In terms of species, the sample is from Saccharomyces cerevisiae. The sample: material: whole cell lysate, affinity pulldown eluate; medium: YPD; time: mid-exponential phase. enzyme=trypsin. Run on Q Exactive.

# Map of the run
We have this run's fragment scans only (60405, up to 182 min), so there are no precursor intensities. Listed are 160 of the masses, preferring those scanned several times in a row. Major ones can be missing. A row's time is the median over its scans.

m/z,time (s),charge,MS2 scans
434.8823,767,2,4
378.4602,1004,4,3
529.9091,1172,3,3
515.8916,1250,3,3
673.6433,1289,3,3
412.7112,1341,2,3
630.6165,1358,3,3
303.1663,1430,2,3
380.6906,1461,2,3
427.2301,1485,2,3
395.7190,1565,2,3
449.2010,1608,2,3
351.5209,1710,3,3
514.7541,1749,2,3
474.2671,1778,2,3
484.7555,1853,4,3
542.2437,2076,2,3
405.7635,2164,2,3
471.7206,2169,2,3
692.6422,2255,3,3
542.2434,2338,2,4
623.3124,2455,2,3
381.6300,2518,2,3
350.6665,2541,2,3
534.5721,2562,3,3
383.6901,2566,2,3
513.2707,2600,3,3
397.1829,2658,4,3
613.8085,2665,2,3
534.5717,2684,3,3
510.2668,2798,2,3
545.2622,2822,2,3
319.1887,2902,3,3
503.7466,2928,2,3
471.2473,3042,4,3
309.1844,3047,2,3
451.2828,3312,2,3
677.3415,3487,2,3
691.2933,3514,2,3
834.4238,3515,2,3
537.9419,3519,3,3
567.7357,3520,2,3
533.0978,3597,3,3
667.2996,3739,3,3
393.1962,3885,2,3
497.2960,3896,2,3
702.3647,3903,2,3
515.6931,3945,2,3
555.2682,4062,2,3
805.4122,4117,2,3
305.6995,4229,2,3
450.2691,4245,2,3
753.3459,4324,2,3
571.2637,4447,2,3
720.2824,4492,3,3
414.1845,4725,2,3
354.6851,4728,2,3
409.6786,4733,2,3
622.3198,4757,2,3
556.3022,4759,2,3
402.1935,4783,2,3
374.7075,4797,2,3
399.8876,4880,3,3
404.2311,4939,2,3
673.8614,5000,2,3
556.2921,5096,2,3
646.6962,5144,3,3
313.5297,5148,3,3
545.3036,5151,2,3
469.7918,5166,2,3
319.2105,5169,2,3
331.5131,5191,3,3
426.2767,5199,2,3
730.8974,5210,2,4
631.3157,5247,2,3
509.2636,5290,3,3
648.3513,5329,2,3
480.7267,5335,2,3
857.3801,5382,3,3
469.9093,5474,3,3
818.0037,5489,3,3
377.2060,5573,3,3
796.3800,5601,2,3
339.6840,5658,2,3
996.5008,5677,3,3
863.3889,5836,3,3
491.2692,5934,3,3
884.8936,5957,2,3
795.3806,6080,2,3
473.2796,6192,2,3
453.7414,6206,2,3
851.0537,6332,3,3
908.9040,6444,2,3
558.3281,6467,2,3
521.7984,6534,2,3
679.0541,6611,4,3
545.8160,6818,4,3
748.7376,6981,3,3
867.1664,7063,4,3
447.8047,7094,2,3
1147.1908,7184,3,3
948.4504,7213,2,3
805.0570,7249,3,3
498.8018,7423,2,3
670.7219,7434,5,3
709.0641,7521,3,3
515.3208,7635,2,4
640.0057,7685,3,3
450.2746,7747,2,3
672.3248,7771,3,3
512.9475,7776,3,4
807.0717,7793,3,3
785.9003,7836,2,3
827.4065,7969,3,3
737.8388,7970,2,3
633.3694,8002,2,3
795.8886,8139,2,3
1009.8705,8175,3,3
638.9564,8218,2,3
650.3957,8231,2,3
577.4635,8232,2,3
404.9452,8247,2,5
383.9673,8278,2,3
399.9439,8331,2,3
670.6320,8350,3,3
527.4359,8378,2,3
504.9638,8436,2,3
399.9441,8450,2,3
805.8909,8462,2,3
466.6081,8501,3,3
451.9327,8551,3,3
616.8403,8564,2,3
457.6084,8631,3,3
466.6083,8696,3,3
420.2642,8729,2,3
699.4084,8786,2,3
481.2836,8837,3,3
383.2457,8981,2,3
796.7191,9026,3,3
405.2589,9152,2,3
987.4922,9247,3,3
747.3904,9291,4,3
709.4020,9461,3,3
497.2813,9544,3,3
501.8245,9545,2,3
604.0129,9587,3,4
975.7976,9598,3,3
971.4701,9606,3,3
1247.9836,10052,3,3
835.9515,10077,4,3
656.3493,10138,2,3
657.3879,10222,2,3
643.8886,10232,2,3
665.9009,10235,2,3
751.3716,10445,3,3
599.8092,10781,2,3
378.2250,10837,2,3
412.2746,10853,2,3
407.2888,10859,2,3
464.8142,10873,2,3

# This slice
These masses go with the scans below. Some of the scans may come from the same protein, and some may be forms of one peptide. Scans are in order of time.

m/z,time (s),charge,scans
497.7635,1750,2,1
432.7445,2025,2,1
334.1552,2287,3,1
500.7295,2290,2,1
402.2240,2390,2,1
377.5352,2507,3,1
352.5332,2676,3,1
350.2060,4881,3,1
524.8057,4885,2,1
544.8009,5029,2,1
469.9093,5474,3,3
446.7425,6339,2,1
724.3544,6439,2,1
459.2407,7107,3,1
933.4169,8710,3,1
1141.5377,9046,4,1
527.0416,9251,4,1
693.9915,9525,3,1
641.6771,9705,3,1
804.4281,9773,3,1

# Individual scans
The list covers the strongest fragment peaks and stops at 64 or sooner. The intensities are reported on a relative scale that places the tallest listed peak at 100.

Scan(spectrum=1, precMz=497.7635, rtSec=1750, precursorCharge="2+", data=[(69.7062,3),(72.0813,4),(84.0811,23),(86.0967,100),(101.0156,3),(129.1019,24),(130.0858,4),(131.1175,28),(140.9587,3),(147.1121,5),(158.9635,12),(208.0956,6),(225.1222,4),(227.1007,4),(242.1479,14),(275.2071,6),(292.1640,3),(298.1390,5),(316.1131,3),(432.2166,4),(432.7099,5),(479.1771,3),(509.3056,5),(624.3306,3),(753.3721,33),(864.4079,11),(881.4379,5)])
First choice: LQEDAYKK
ID confidence: 99%
Fragment ions: [(84.0811, "K-NH3 immonium"), (86.0967, "L/I immonium"), (129.1019, "y1-H2O"), (130.0858, "y1-NH3"), (147.1121, "y1"), (225.1222, "b2-NH3"), (242.1479, "b2"), (275.2071, "y2"), (292.1640, "int YK"), (316.1131, "int EDA"), (432.2166, "y7-H2O(2+)"), (432.7099, "y7-NH3(2+)"), (479.1771, "int EDAY"), (509.3056, "y4"), (624.3306, "y5"), (753.3721, "y6"), (864.4079, "y7-NH3"), (881.4379, "y7")]

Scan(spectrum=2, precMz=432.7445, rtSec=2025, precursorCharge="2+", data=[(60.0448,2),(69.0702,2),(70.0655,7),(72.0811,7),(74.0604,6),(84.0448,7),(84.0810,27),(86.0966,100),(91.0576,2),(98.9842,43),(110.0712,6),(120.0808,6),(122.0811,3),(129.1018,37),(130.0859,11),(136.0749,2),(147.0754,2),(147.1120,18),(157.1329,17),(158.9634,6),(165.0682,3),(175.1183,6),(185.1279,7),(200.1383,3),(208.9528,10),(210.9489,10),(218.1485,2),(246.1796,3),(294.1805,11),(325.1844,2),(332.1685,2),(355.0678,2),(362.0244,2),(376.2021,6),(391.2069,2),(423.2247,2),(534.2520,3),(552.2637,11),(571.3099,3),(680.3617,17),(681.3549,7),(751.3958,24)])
First choice: IAKEEFK
ID confidence: 99%
Fragment ions: [(84.0448, "E-H2O immonium"), (84.0810, "K-NH3 immonium"), (86.0966, "L/I immonium"), (120.0808, "F immonium"), (129.1018, "y1-H2O"), (130.0859, "y1-NH3"), (147.1120, "y1"), (157.1329, "a2"), (185.1279, "b2"), (200.1383, "int AK"), (294.1805, "y2"), (332.1685, "y5-NH3(2+)"), (376.2021, "y6(2+)"), (423.2247, "y3"), (534.2520, "y4-H2O"), (552.2637, "y4"), (571.3099, "b5"), (680.3617, "y5"), (751.3958, "y6")]

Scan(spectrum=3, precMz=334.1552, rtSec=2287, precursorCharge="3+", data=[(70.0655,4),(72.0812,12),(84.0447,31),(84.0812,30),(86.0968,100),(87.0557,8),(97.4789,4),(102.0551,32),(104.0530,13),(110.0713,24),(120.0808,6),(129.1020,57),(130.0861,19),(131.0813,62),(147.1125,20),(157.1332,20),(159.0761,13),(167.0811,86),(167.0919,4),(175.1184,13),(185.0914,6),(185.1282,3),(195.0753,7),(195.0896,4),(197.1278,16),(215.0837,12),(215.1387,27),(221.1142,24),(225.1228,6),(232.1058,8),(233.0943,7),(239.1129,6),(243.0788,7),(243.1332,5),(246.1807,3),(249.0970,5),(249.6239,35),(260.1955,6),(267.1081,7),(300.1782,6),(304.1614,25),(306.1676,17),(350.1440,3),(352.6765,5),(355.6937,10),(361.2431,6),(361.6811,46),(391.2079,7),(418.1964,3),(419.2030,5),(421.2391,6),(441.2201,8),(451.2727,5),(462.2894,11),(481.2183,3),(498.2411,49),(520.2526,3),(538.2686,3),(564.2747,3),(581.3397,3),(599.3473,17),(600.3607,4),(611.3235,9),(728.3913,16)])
First choice: EMELGHER
ID confidence: 99%
Fragment ions: [(84.0447, "E-H2O immonium"), (86.0968, "L/I immonium"), (102.0551, "a1"), (104.0530, "M immonium"), (110.0713, "H immonium"), (175.1184, "y1"), (215.1387, "int EL-CO"), (221.1142, "y3(2+)"), (225.1228, "int EL-H2O"), (233.0943, "a2"), (239.1129, "int HE-CO"), (243.0788, "b2-H2O"), (243.1332, "int EL"), (249.0970, "int HE-H2O"), (249.6239, "y4(2+)"), (267.1081, "int HE"), (304.1614, "y2"), (306.1676, "y5(2+)"), (361.6811, "y6-H2O(2+)"), (441.2201, "y3"), (481.2183, "y4-NH3"), (498.2411, "y4"), (611.3235, "y5")]
Further peaks fit a co-eluting peptide: SAIEHTTLK, 3+, precursor 333.85. Ions: y1 147.1125, b2 159.0761, y2 260.1955, y3 361.2431, y4 462.2894, y5 599.3473, y6 728.3913

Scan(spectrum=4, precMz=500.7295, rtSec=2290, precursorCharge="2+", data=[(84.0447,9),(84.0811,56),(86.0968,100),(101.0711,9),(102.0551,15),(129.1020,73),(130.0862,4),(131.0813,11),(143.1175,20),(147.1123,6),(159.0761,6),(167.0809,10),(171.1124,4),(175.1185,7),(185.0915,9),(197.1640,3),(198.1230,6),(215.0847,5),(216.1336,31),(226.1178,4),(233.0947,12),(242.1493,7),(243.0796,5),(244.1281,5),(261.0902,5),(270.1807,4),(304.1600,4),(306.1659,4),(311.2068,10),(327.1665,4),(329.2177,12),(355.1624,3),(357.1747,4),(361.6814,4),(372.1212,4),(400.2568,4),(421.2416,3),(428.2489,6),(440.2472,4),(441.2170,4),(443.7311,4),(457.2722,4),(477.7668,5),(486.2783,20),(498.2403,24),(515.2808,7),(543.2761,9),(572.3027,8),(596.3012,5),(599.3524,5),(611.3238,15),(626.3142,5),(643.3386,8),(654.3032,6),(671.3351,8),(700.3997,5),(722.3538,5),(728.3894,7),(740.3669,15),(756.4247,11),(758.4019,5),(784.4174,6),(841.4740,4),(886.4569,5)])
Same neutral mass as scan 3, in a different charge state and at about the same time. Recurring here: that scan's y1, y2, y3, y4, y5 and y5(2+).
First choice: EMELGHER
ID confidence: 99%
Fragment ions: [(84.0447, "E-H2O immonium"), (86.0968, "L/I immonium"), (102.0551, "a1"), (175.1185, "y1"), (233.0947, "a2"), (243.0796, "b2-H2O"), (261.0902, "b2"), (304.1600, "y2"), (306.1659, "y5(2+)"), (361.6814, "y6-H2O(2+)"), (372.1212, "b3-H2O"), (441.2170, "y3"), (498.2403, "y4"), (611.3238, "y5"), (722.3538, "y6-H2O"), (740.3669, "y6")]

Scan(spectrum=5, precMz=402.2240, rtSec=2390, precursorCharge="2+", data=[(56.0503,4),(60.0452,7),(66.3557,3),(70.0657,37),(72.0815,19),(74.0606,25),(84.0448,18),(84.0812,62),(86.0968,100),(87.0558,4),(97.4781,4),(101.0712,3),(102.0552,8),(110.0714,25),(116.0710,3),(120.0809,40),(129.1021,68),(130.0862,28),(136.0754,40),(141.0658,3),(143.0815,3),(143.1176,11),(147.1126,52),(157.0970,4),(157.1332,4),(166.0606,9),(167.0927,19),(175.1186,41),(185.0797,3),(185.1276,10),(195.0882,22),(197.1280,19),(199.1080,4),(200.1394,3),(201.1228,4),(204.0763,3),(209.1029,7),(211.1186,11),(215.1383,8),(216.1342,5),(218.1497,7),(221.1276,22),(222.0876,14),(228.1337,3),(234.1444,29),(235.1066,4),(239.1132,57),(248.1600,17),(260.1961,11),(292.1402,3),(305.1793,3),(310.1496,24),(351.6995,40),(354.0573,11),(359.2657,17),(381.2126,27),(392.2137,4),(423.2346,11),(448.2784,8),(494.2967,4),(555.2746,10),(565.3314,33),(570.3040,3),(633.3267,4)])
First choice: THAIFSK
ID confidence: 99%
Fragment ions: [(60.0452, "S immonium"), (74.0606, "a1"), (84.0812, "K-NH3 immonium"), (86.0968, "L/I immonium"), (110.0714, "H immonium"), (120.0809, "F immonium"), (129.1021, "y1-H2O"), (130.0862, "y1-NH3"), (147.1126, "y1"), (157.1332, "int AI-CO"), (185.1276, "int AI"), (209.1029, "int HA"), (211.1186, "a2"), (216.1342, "y2-H2O"), (234.1444, "y2"), (235.1066, "int FS"), (239.1132, "b2"), (292.1402, "b3-H2O"), (310.1496, "b3"), (351.6995, "y6(2+)"), (381.2126, "y3"), (423.2346, "b4"), (494.2967, "y4"), (565.3314, "y5"), (570.3040, "b5")]

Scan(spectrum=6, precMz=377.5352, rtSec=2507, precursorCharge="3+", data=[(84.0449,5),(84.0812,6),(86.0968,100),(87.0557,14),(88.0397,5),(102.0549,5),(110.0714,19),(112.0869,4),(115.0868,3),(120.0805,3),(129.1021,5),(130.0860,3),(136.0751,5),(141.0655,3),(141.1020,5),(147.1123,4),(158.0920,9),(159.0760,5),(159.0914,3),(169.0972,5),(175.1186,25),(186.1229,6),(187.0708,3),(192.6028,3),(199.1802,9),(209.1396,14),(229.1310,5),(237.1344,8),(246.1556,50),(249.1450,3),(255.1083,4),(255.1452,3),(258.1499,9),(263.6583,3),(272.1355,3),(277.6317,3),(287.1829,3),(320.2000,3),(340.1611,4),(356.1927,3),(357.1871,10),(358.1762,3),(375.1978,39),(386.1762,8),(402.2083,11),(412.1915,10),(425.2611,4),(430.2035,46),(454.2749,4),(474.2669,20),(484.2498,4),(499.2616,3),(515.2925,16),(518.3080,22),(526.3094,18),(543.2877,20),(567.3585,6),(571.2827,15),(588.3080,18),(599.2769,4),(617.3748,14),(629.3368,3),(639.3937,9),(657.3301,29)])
First choice: DRGTINVEAR
ID confidence: 99%
Fragment ions: [(84.0449, "E-H2O immonium"), (86.0968, "L/I immonium"), (87.0557, "N immonium"), (88.0397, "a1"), (102.0549, "E immonium"), (112.0869, "R-NH3 immonium"), (141.0655, "int GT-H2O"), (158.0920, "y1-NH3"), (159.0760, "int GT"), (175.1186, "y1"), (229.1310, "y2-NH3"), (246.1556, "y2"), (255.1083, "b2-NH3"), (272.1355, "b2"), (357.1871, "y3-H2O"), (375.1978, "y3"), (402.2083, "a4"), (412.1915, "b4-H2O"), (430.2035, "b4"), (474.2669, "y4"), (515.2925, "a5"), (543.2877, "b5"), (571.2827, "y5-NH3"), (588.3080, "y5"), (629.3368, "a6"), (657.3301, "b6")]

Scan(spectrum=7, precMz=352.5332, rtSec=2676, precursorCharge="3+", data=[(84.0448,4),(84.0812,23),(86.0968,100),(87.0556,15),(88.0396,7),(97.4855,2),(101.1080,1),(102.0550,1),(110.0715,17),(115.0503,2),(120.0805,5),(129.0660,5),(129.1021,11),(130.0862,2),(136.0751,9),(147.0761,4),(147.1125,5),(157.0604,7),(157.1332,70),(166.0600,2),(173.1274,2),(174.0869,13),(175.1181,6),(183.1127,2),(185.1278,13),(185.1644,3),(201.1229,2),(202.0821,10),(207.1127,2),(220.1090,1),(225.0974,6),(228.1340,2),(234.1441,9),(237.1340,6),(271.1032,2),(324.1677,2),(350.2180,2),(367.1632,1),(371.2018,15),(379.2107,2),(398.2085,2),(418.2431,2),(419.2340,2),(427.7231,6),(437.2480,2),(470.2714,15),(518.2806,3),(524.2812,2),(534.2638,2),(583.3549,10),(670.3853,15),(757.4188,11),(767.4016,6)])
First choice: ALNSSLVHSK
ID confidence: 99%
Fragment ions: [(84.0812, "K-NH3 immonium"), (86.0968, "L/I immonium"), (87.0556, "N immonium"), (101.1080, "K immonium"), (110.0715, "H immonium"), (129.1021, "y1-H2O"), (130.0862, "y1-NH3"), (147.1125, "y1"), (157.1332, "a2"), (173.1274, "int SL-CO"), (174.0869, "int NS-CO"), (183.1127, "int SL-H2O"), (185.1278, "b2"), (201.1229, "int SL"), (202.0821, "int NS"), (225.0974, "int HS"), (228.1340, "int LN"), (234.1441, "y2"), (237.1340, "int VH"), (324.1677, "int VHS"), (350.2180, "int LVH"), (371.2018, "y3"), (379.2107, "y7(2+)"), (427.7231, "y8-NH3(2+)"), (437.2480, "int SLVH"), (470.2714, "y4"), (583.3549, "y5"), (670.3853, "y6"), (757.4188, "y7")]

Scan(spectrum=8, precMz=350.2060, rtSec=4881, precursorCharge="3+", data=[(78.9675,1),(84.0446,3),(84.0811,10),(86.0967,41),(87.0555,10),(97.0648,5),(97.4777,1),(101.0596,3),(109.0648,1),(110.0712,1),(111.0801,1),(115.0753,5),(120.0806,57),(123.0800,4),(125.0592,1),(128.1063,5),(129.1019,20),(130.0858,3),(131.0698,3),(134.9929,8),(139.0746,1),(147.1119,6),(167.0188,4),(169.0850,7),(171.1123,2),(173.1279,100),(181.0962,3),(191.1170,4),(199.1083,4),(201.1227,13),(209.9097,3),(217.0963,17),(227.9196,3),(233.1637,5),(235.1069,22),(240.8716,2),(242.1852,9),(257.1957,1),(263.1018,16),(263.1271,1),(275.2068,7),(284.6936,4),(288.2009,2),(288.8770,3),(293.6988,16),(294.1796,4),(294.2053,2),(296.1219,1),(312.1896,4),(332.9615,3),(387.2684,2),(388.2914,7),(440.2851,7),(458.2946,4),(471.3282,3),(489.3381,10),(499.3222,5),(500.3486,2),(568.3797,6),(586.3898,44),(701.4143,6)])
First choice: SLFDPTLKK
ID confidence: 99%
Fragment ions: [(84.0811, "K-NH3 immonium"), (86.0967, "L/I immonium"), (120.0806, "F immonium"), (129.1019, "y1-H2O"), (130.0858, "y1-NH3"), (147.1119, "y1"), (171.1123, "int PT-CO"), (173.1279, "a2"), (181.0962, "int PT-H2O"), (199.1083, "int PT"), (201.1227, "b2"), (235.1069, "int FD-CO"), (242.1852, "int LK"), (257.1957, "y2-H2O"), (263.1018, "int FD"), (275.2068, "y2"), (284.6936, "y5-H2O(2+)"), (293.6988, "y5(2+)"), (294.1796, "int PTL-H2O"), (312.1896, "int PTL"), (388.2914, "y3"), (440.2851, "int PTLK"), (471.3282, "y4-H2O"), (489.3381, "y4"), (568.3797, "y5-H2O"), (586.3898, "y5"), (701.4143, "y6")]

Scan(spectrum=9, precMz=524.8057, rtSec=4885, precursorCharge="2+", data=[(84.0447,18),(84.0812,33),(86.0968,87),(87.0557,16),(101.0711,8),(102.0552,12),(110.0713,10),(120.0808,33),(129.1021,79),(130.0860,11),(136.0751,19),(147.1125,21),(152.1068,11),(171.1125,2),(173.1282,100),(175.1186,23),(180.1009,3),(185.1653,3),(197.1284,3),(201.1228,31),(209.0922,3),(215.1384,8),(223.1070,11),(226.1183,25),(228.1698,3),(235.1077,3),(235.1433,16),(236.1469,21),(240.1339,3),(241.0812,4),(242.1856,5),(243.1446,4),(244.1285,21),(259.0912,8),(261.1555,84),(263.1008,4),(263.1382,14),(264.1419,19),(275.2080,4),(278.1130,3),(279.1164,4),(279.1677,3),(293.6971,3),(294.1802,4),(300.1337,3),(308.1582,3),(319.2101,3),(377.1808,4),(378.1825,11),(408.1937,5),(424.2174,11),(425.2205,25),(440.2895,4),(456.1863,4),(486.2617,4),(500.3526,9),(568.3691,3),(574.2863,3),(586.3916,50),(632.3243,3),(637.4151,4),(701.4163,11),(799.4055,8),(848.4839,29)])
Same neutral mass as scan 8, in a different charge state and at about the same time. Shared peaks include scan 8's b2, y1, y2, y5, y5(2+) and y6.
First choice: SLFDPTLKK
ID confidence: 98%
Fragment ions: [(84.0812, "K-NH3 immonium"), (86.0968, "L/I immonium"), (120.0808, "F immonium"), (129.1021, "y1-H2O"), (130.0860, "y1-NH3"), (147.1125, "y1"), (173.1282, "a2"), (201.1228, "b2"), (275.2080, "y2"), (293.6971, "y5(2+)"), (586.3916, "y5"), (701.4163, "y6"), (848.4839, "y7")]

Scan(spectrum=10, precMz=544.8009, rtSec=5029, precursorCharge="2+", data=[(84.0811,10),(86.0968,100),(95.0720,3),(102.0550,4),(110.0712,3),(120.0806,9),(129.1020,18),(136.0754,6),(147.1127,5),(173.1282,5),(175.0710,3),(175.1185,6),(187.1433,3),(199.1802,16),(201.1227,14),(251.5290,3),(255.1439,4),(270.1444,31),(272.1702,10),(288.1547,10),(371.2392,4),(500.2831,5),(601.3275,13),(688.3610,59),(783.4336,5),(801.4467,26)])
First choice: SSLLSTEVPR
ID confidence: 99%
Fragment ions: [(86.0968, "L/I immonium"), (102.0550, "E immonium"), (173.1282, "int SL-CO"), (175.0710, "b2"), (175.1185, "y1"), (201.1227, "int SL"), (255.1439, "y2-NH3"), (270.1444, "b3-H2O"), (272.1702, "y2"), (288.1547, "b3"), (371.2392, "y3"), (500.2831, "y4"), (601.3275, "y5"), (688.3610, "y6"), (783.4336, "y7-H2O"), (801.4467, "y7")]

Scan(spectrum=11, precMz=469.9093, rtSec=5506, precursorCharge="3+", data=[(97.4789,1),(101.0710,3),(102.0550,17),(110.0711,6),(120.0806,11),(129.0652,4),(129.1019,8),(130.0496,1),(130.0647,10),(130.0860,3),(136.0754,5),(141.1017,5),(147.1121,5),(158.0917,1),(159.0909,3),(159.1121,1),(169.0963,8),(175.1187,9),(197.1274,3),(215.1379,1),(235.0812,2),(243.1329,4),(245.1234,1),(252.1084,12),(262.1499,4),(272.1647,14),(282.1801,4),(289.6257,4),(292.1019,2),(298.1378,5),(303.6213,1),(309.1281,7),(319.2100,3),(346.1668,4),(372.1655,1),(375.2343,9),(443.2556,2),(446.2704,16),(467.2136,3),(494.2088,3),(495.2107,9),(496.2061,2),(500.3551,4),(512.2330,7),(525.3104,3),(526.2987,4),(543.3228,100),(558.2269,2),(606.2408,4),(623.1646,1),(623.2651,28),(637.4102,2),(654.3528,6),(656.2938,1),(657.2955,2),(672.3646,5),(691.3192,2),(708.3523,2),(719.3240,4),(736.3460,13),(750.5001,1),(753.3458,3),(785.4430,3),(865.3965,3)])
First choice: NHGWQLEPALSR
ID confidence: 99%
Fragment ions: [(101.0710, "Q immonium"), (102.0550, "E immonium"), (110.0711, "H immonium"), (141.1017, "int PA-CO"), (158.0917, "y1-NH3"), (159.0909, "W immonium"), (169.0963, "int PA"), (175.1187, "y1"), (215.1379, "int LE-CO"), (235.0812, "b2-NH3"), (243.1329, "int LE"), (245.1234, "y2-NH3"), (252.1084, "b2"), (262.1499, "y2"), (272.1647, "y5(2+)"), (282.1801, "int PAL"), (292.1019, "b3-NH3"), (298.1378, "int EPA"), (303.6213, "b5-NH3(2+)"), (309.1281, "b3"), (372.1655, "int GWQ"), (375.2343, "y3"), (446.2704, "y4"), (467.2136, "a4"), (495.2107, "b4"), (525.3104, "y5-H2O"), (526.2987, "y5-NH3"), (543.3228, "y5"), (606.2408, "b5-NH3"), (623.2651, "b5"), (654.3528, "y6-H2O"), (672.3646, "y6"), (708.3523, "a6"), (719.3240, "b6-NH3"), (736.3460, "b6"), (785.4430, "y7"), (865.3965, "b7")]

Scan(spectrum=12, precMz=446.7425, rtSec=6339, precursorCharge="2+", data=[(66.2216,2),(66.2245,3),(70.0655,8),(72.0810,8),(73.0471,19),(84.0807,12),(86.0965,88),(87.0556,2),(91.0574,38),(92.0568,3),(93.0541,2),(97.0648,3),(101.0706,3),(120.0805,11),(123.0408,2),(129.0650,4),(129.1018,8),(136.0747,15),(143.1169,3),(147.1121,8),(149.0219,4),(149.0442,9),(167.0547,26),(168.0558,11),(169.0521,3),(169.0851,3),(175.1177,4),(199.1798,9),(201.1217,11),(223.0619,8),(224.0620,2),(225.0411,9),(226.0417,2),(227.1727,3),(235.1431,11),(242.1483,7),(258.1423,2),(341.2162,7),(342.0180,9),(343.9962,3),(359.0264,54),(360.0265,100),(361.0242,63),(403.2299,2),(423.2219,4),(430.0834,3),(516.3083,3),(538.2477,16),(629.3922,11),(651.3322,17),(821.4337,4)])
First choice: AGLLDFEK
ID confidence: 99%
Fragment ions: [(84.0807, "K-NH3 immonium"), (86.0965, "L/I immonium"), (101.0706, "a2"), (120.0805, "F immonium"), (129.0650, "b2"), (129.1018, "y1-H2O"), (147.1121, "y1"), (242.1483, "b3"), (258.1423, "y2-H2O"), (423.2219, "y3"), (538.2477, "y4"), (651.3322, "y5"), (821.4337, "y7")]

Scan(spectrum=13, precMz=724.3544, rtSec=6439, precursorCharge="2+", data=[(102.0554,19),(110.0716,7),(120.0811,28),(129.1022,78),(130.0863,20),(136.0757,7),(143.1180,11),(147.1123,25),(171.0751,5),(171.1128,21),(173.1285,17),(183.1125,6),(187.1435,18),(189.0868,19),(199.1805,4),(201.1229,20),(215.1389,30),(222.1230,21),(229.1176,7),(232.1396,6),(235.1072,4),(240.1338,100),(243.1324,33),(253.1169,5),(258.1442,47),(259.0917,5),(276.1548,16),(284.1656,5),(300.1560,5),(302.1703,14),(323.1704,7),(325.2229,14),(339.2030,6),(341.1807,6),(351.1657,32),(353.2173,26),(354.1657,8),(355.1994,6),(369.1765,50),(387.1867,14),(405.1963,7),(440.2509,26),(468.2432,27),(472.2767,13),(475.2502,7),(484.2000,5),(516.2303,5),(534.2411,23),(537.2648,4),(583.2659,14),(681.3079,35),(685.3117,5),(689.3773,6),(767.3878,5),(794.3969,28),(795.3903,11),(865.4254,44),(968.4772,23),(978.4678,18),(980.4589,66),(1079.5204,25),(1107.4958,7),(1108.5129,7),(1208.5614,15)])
First choice: [Gln->pyro-Glu]-QKEVDALFEEEK
ID confidence: 99%
Fragment ions: [(102.0554, "E immonium"), (120.0811, "F immonium"), (129.1022, "y1-H2O"), (130.0863, "y1-NH3"), (147.1123, "y1"), (201.1229, "int EV-CO"), (222.1230, "b2-H2O"), (229.1176, "int EV"), (240.1338, "b2"), (258.1442, "y2-H2O"), (259.0917, "int EE"), (276.1548, "y2"), (300.1560, "int DAL"), (341.1807, "a3"), (351.1657, "b3-H2O"), (369.1765, "b3"), (387.1867, "y3-H2O"), (405.1963, "y3"), (440.2509, "a4"), (468.2432, "b4"), (516.2303, "y4-H2O"), (534.2411, "y4"), (583.2659, "b5"), (681.3079, "y5"), (767.3878, "b7"), (794.3969, "y6"), (865.4254, "y7"), (980.4589, "y8"), (1079.5204, "y9"), (1208.5614, "y10")]

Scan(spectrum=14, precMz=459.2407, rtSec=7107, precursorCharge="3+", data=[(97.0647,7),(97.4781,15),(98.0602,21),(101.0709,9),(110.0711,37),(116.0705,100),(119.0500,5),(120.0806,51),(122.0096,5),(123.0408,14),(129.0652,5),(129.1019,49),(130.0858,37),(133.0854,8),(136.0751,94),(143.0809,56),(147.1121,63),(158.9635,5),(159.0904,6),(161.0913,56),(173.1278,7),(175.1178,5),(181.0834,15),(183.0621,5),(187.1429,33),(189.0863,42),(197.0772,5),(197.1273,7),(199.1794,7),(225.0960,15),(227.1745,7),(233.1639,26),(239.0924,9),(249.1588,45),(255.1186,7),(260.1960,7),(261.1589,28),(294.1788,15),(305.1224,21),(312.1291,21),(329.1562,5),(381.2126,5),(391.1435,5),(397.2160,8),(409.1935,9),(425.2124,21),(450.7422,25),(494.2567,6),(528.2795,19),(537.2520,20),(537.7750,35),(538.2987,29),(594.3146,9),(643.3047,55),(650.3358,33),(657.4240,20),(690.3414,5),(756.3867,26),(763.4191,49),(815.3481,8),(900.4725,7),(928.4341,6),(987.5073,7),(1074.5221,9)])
First choice: STISSHLIQC[Methylthio]LK
ID confidence: 99%
Fragment ions: [(101.0709, "Q immonium"), (110.0711, "H immonium"), (129.1019, "y1-H2O"), (130.0858, "y1-NH3"), (147.1121, "y1"), (161.0913, "a2"), (189.0863, "b2"), (260.1960, "y2"), (312.1291, "int SSH"), (391.1435, "int IQC[Methylthio]"), (409.1935, "y3"), (425.2124, "int ISSH"), (450.7422, "y7(2+)"), (494.2567, "y8(2+)"), (537.2520, "y4"), (537.7750, "y9(2+)"), (594.3146, "y10(2+)"), (650.3358, "y5"), (763.4191, "y6"), (900.4725, "y7"), (987.5073, "y8")]
Further peaks fit a co-eluting peptide: YLDFSFK, 2+, precursor 460.23. Ions: y2 294.1788, y3 381.2126, y4 528.2795, y5 643.3047, y6 756.3867

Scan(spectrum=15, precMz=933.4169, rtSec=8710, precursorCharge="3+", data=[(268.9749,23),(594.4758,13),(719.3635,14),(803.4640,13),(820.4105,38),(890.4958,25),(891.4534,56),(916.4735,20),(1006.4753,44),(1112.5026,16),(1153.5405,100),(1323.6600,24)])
First choice: LFHEINNDEC[Methylthio]DVGIFDATNSTIER
ID confidence: 90%
Fragment ions: [(719.3635, "y6"), (820.4105, "y7"), (891.4534, "y8"), (1006.4753, "y9"), (1112.5026, "b9"), (1153.5405, "y10"), (1323.6600, "y12")]

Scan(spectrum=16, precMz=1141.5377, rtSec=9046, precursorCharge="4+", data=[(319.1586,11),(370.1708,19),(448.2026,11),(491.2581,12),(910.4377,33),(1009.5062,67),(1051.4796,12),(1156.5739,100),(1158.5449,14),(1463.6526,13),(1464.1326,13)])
First choice: DNVPFHTVVFPGSQLGTEENWTM[Oxidation]LHHLNTTEYLQYEN[Deamidated]GK
ID confidence: 45%
Fragment ions: [(319.1586, "y3"), (370.1708, "int PGSQ"), (448.2026, "y4"), (910.4377, "b8"), (1009.5062, "b9"), (1156.5739, "b10")]

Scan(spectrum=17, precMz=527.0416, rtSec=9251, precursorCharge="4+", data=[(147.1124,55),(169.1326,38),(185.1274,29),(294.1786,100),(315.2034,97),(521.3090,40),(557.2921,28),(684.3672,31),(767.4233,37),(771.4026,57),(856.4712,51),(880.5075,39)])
First choice: IAEKLDPIHAFVSYNLFK
ID confidence: 90%
Fragment ions: [(147.1124, "y1"), (185.1274, "b2"), (294.1786, "y2"), (521.3090, "y4"), (684.3672, "y5"), (767.4233, "b7"), (771.4026, "y6"), (880.5075, "b8")]

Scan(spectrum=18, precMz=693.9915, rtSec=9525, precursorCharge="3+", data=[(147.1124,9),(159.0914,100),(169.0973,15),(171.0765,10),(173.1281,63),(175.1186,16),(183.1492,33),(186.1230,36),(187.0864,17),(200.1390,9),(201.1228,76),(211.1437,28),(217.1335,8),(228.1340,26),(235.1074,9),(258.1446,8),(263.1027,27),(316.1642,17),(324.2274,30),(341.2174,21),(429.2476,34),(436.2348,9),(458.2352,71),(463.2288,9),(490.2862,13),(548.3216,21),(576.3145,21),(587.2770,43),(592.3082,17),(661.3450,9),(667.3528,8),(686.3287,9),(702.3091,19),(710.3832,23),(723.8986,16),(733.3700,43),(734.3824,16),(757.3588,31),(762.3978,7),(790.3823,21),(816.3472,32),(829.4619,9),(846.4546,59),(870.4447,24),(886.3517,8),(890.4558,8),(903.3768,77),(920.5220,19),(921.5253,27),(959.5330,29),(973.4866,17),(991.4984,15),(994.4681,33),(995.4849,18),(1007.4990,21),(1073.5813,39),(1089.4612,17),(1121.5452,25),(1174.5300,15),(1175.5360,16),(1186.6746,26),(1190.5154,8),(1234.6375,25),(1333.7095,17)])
First choice: FPAFIWQTWSNDEGPER
ID confidence: 99%
Fragment ions: [(159.0914, "W immonium"), (175.1186, "y1"), (217.1335, "a2"), (316.1642, "b3"), (429.2476, "int PAFI"), (458.2352, "y4"), (463.2288, "b4"), (548.3216, "a5"), (576.3145, "b5"), (587.2770, "y5"), (702.3091, "y6"), (762.3978, "b6"), (816.3472, "y7"), (886.3517, "y8-NH3"), (890.4558, "b7"), (903.3768, "y8"), (973.4866, "b8-H2O"), (991.4984, "b8"), (1089.4612, "y9"), (1190.5154, "y10")]
Further peaks fit a co-eluting peptide: FDYPILVINHLAQGYYR, 3+, precursor 694.70. Ions: b2 263.1027, y5 686.3287, y6 757.3588, y7 870.4447, y8 1007.4990, y9 1121.5452, y10 1234.6375

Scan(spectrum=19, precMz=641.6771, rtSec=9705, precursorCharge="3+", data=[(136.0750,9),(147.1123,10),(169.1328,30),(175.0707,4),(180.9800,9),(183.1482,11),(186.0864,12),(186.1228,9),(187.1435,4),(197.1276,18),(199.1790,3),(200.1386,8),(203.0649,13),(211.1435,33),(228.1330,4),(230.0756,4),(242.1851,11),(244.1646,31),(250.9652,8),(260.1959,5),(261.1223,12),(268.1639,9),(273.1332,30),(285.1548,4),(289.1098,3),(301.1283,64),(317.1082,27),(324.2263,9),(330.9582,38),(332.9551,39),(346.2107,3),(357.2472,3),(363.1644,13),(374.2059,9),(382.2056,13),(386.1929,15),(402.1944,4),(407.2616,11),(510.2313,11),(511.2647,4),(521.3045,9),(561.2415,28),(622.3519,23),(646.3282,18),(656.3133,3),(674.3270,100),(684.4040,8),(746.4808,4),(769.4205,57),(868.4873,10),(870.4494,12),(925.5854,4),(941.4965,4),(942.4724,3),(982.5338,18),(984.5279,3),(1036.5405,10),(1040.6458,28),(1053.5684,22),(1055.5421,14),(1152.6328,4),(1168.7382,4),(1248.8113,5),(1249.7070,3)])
First choice: HYPYIPVANVFTNFLK
ID confidence: 99%
Fragment ions: [(136.0750, "Y immonium"), (147.1123, "y1"), (169.1328, "int PV-CO"), (183.1482, "int IP-CO"), (186.0864, "int AN"), (197.1276, "int PV"), (211.1435, "int IP"), (242.1851, "y2-H2O"), (260.1959, "y2"), (261.1223, "int YP"), (268.1639, "int PVA"), (273.1332, "a2"), (285.1548, "int VAN"), (301.1283, "b2"), (363.1644, "int FTN"), (374.2059, "int PYI"), (382.2056, "int PVAN"), (386.1929, "b6(2+)"), (407.2616, "y3"), (510.2313, "int FTNF"), (521.3045, "y4"), (561.2415, "b4"), (622.3519, "y5"), (646.3282, "a5"), (656.3133, "b5-H2O"), (674.3270, "b5"), (769.4205, "y6"), (868.4873, "y7"), (870.4494, "b7"), (941.4965, "b8"), (982.5338, "y8"), (1036.5405, "y9-NH3"), (1053.5684, "y9"), (1055.5421, "b9"), (1152.6328, "y10"), (1249.7070, "y11")]

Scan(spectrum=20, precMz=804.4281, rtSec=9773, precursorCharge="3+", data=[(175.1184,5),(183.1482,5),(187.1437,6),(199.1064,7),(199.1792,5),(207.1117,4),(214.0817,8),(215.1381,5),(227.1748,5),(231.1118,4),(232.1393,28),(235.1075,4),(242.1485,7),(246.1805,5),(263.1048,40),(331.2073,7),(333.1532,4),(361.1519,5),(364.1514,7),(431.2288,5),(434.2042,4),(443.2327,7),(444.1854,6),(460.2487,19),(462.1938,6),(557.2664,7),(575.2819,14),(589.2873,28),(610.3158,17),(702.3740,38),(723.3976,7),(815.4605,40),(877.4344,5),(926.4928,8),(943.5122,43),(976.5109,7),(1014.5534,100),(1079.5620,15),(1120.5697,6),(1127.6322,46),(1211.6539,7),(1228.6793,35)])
First choice: KVSNYDGLVKDINEILSNYVK
ID confidence: 90%
Fragment ions: [(246.1805, "y2"), (575.2819, "b5-NH3"), (610.3158, "y5"), (723.3976, "y6"), (815.4605, "y14-H2O(2+)"), (877.4344, "b8"), (976.5109, "b9"), (1079.5620, "y9")]

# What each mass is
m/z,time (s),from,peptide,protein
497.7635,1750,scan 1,LQEDAYKK,UBX2
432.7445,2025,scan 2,IAKEEFK,UBX2
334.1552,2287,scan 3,EMELGHER,MES1
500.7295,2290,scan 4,EMELGHER,MES1
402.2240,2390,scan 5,THAIFSK,CHO2
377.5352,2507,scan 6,DRGTINVEAR,CHO2
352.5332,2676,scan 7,ALNSSLVHSK,MES1
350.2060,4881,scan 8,SLFDPTLKK,CHO2
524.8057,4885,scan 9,SLFDPTLKK,CHO2
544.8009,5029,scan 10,SSLLSTEVPR,PFK27
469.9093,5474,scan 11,NHGWQLEPALSR,UBX2
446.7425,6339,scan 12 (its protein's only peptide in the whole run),AGLLDFEK,CLF1 (rests on one peptide)
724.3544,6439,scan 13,[Gln->pyro-Glu]-QKEVDALFEEEK,TIM50
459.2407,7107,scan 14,STISSHLIQC[Methylthio]LK,PFK27
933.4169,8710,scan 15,LFHEINNDEC[Methylthio]DVGIFDATNSTIER,PFK27
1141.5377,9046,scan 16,DNVPFHTVVFPGSQLGTEENWTM[Oxidation]LHHLNTTEYLQYEN[Deamidated]GK (only a guess),"MES1, if the peptide is right"
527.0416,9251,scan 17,IAEKLDPIHAFVSYNLFK,TIM50
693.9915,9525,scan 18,FPAFIWQTWSNDEGPER,HOC1
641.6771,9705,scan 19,HYPYIPVANVFTNFLK,YBR096W
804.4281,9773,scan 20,KVSNYDGLVKDINEILSNYVK,MES1

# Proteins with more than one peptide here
- Scans 1, 2 and 11: 3 peptides of UBX domain-containing protein 2 (UBX2, Q04228). These scans cover residues 44-55, 226-232 and 374-381 of its 584 residues.
- Scans 3, 4, 7 and 20: 3 peptides of Methionine--tRNA ligase, cytoplasmic (MES1, P00958). These scans cover residues 133-142 and 608-636 of its 751 residues. Scan 16 may belong here too.
- Scans 5, 6, 8 and 9: 3 peptides of Phosphatidylethanolamine N-methyltransferase (CHO2, P05374). These scans cover residues 18-27, 46-54 and 122-128 of its 869 residues.
- Scans 10, 14 and 15: 3 peptides of 6-phosphofructo-2-kinase 2 (PFK27, Q12471). These scans cover residues 56-65, 110-121 and 182-205 of its 397 residues.
- Scans 13 and 17: 2 peptides of Mitochondrial import inner membrane translocase subunit TIM50 (TIM50, Q02776). These scans cover residues 248-265 and 456-467 of its 476 residues.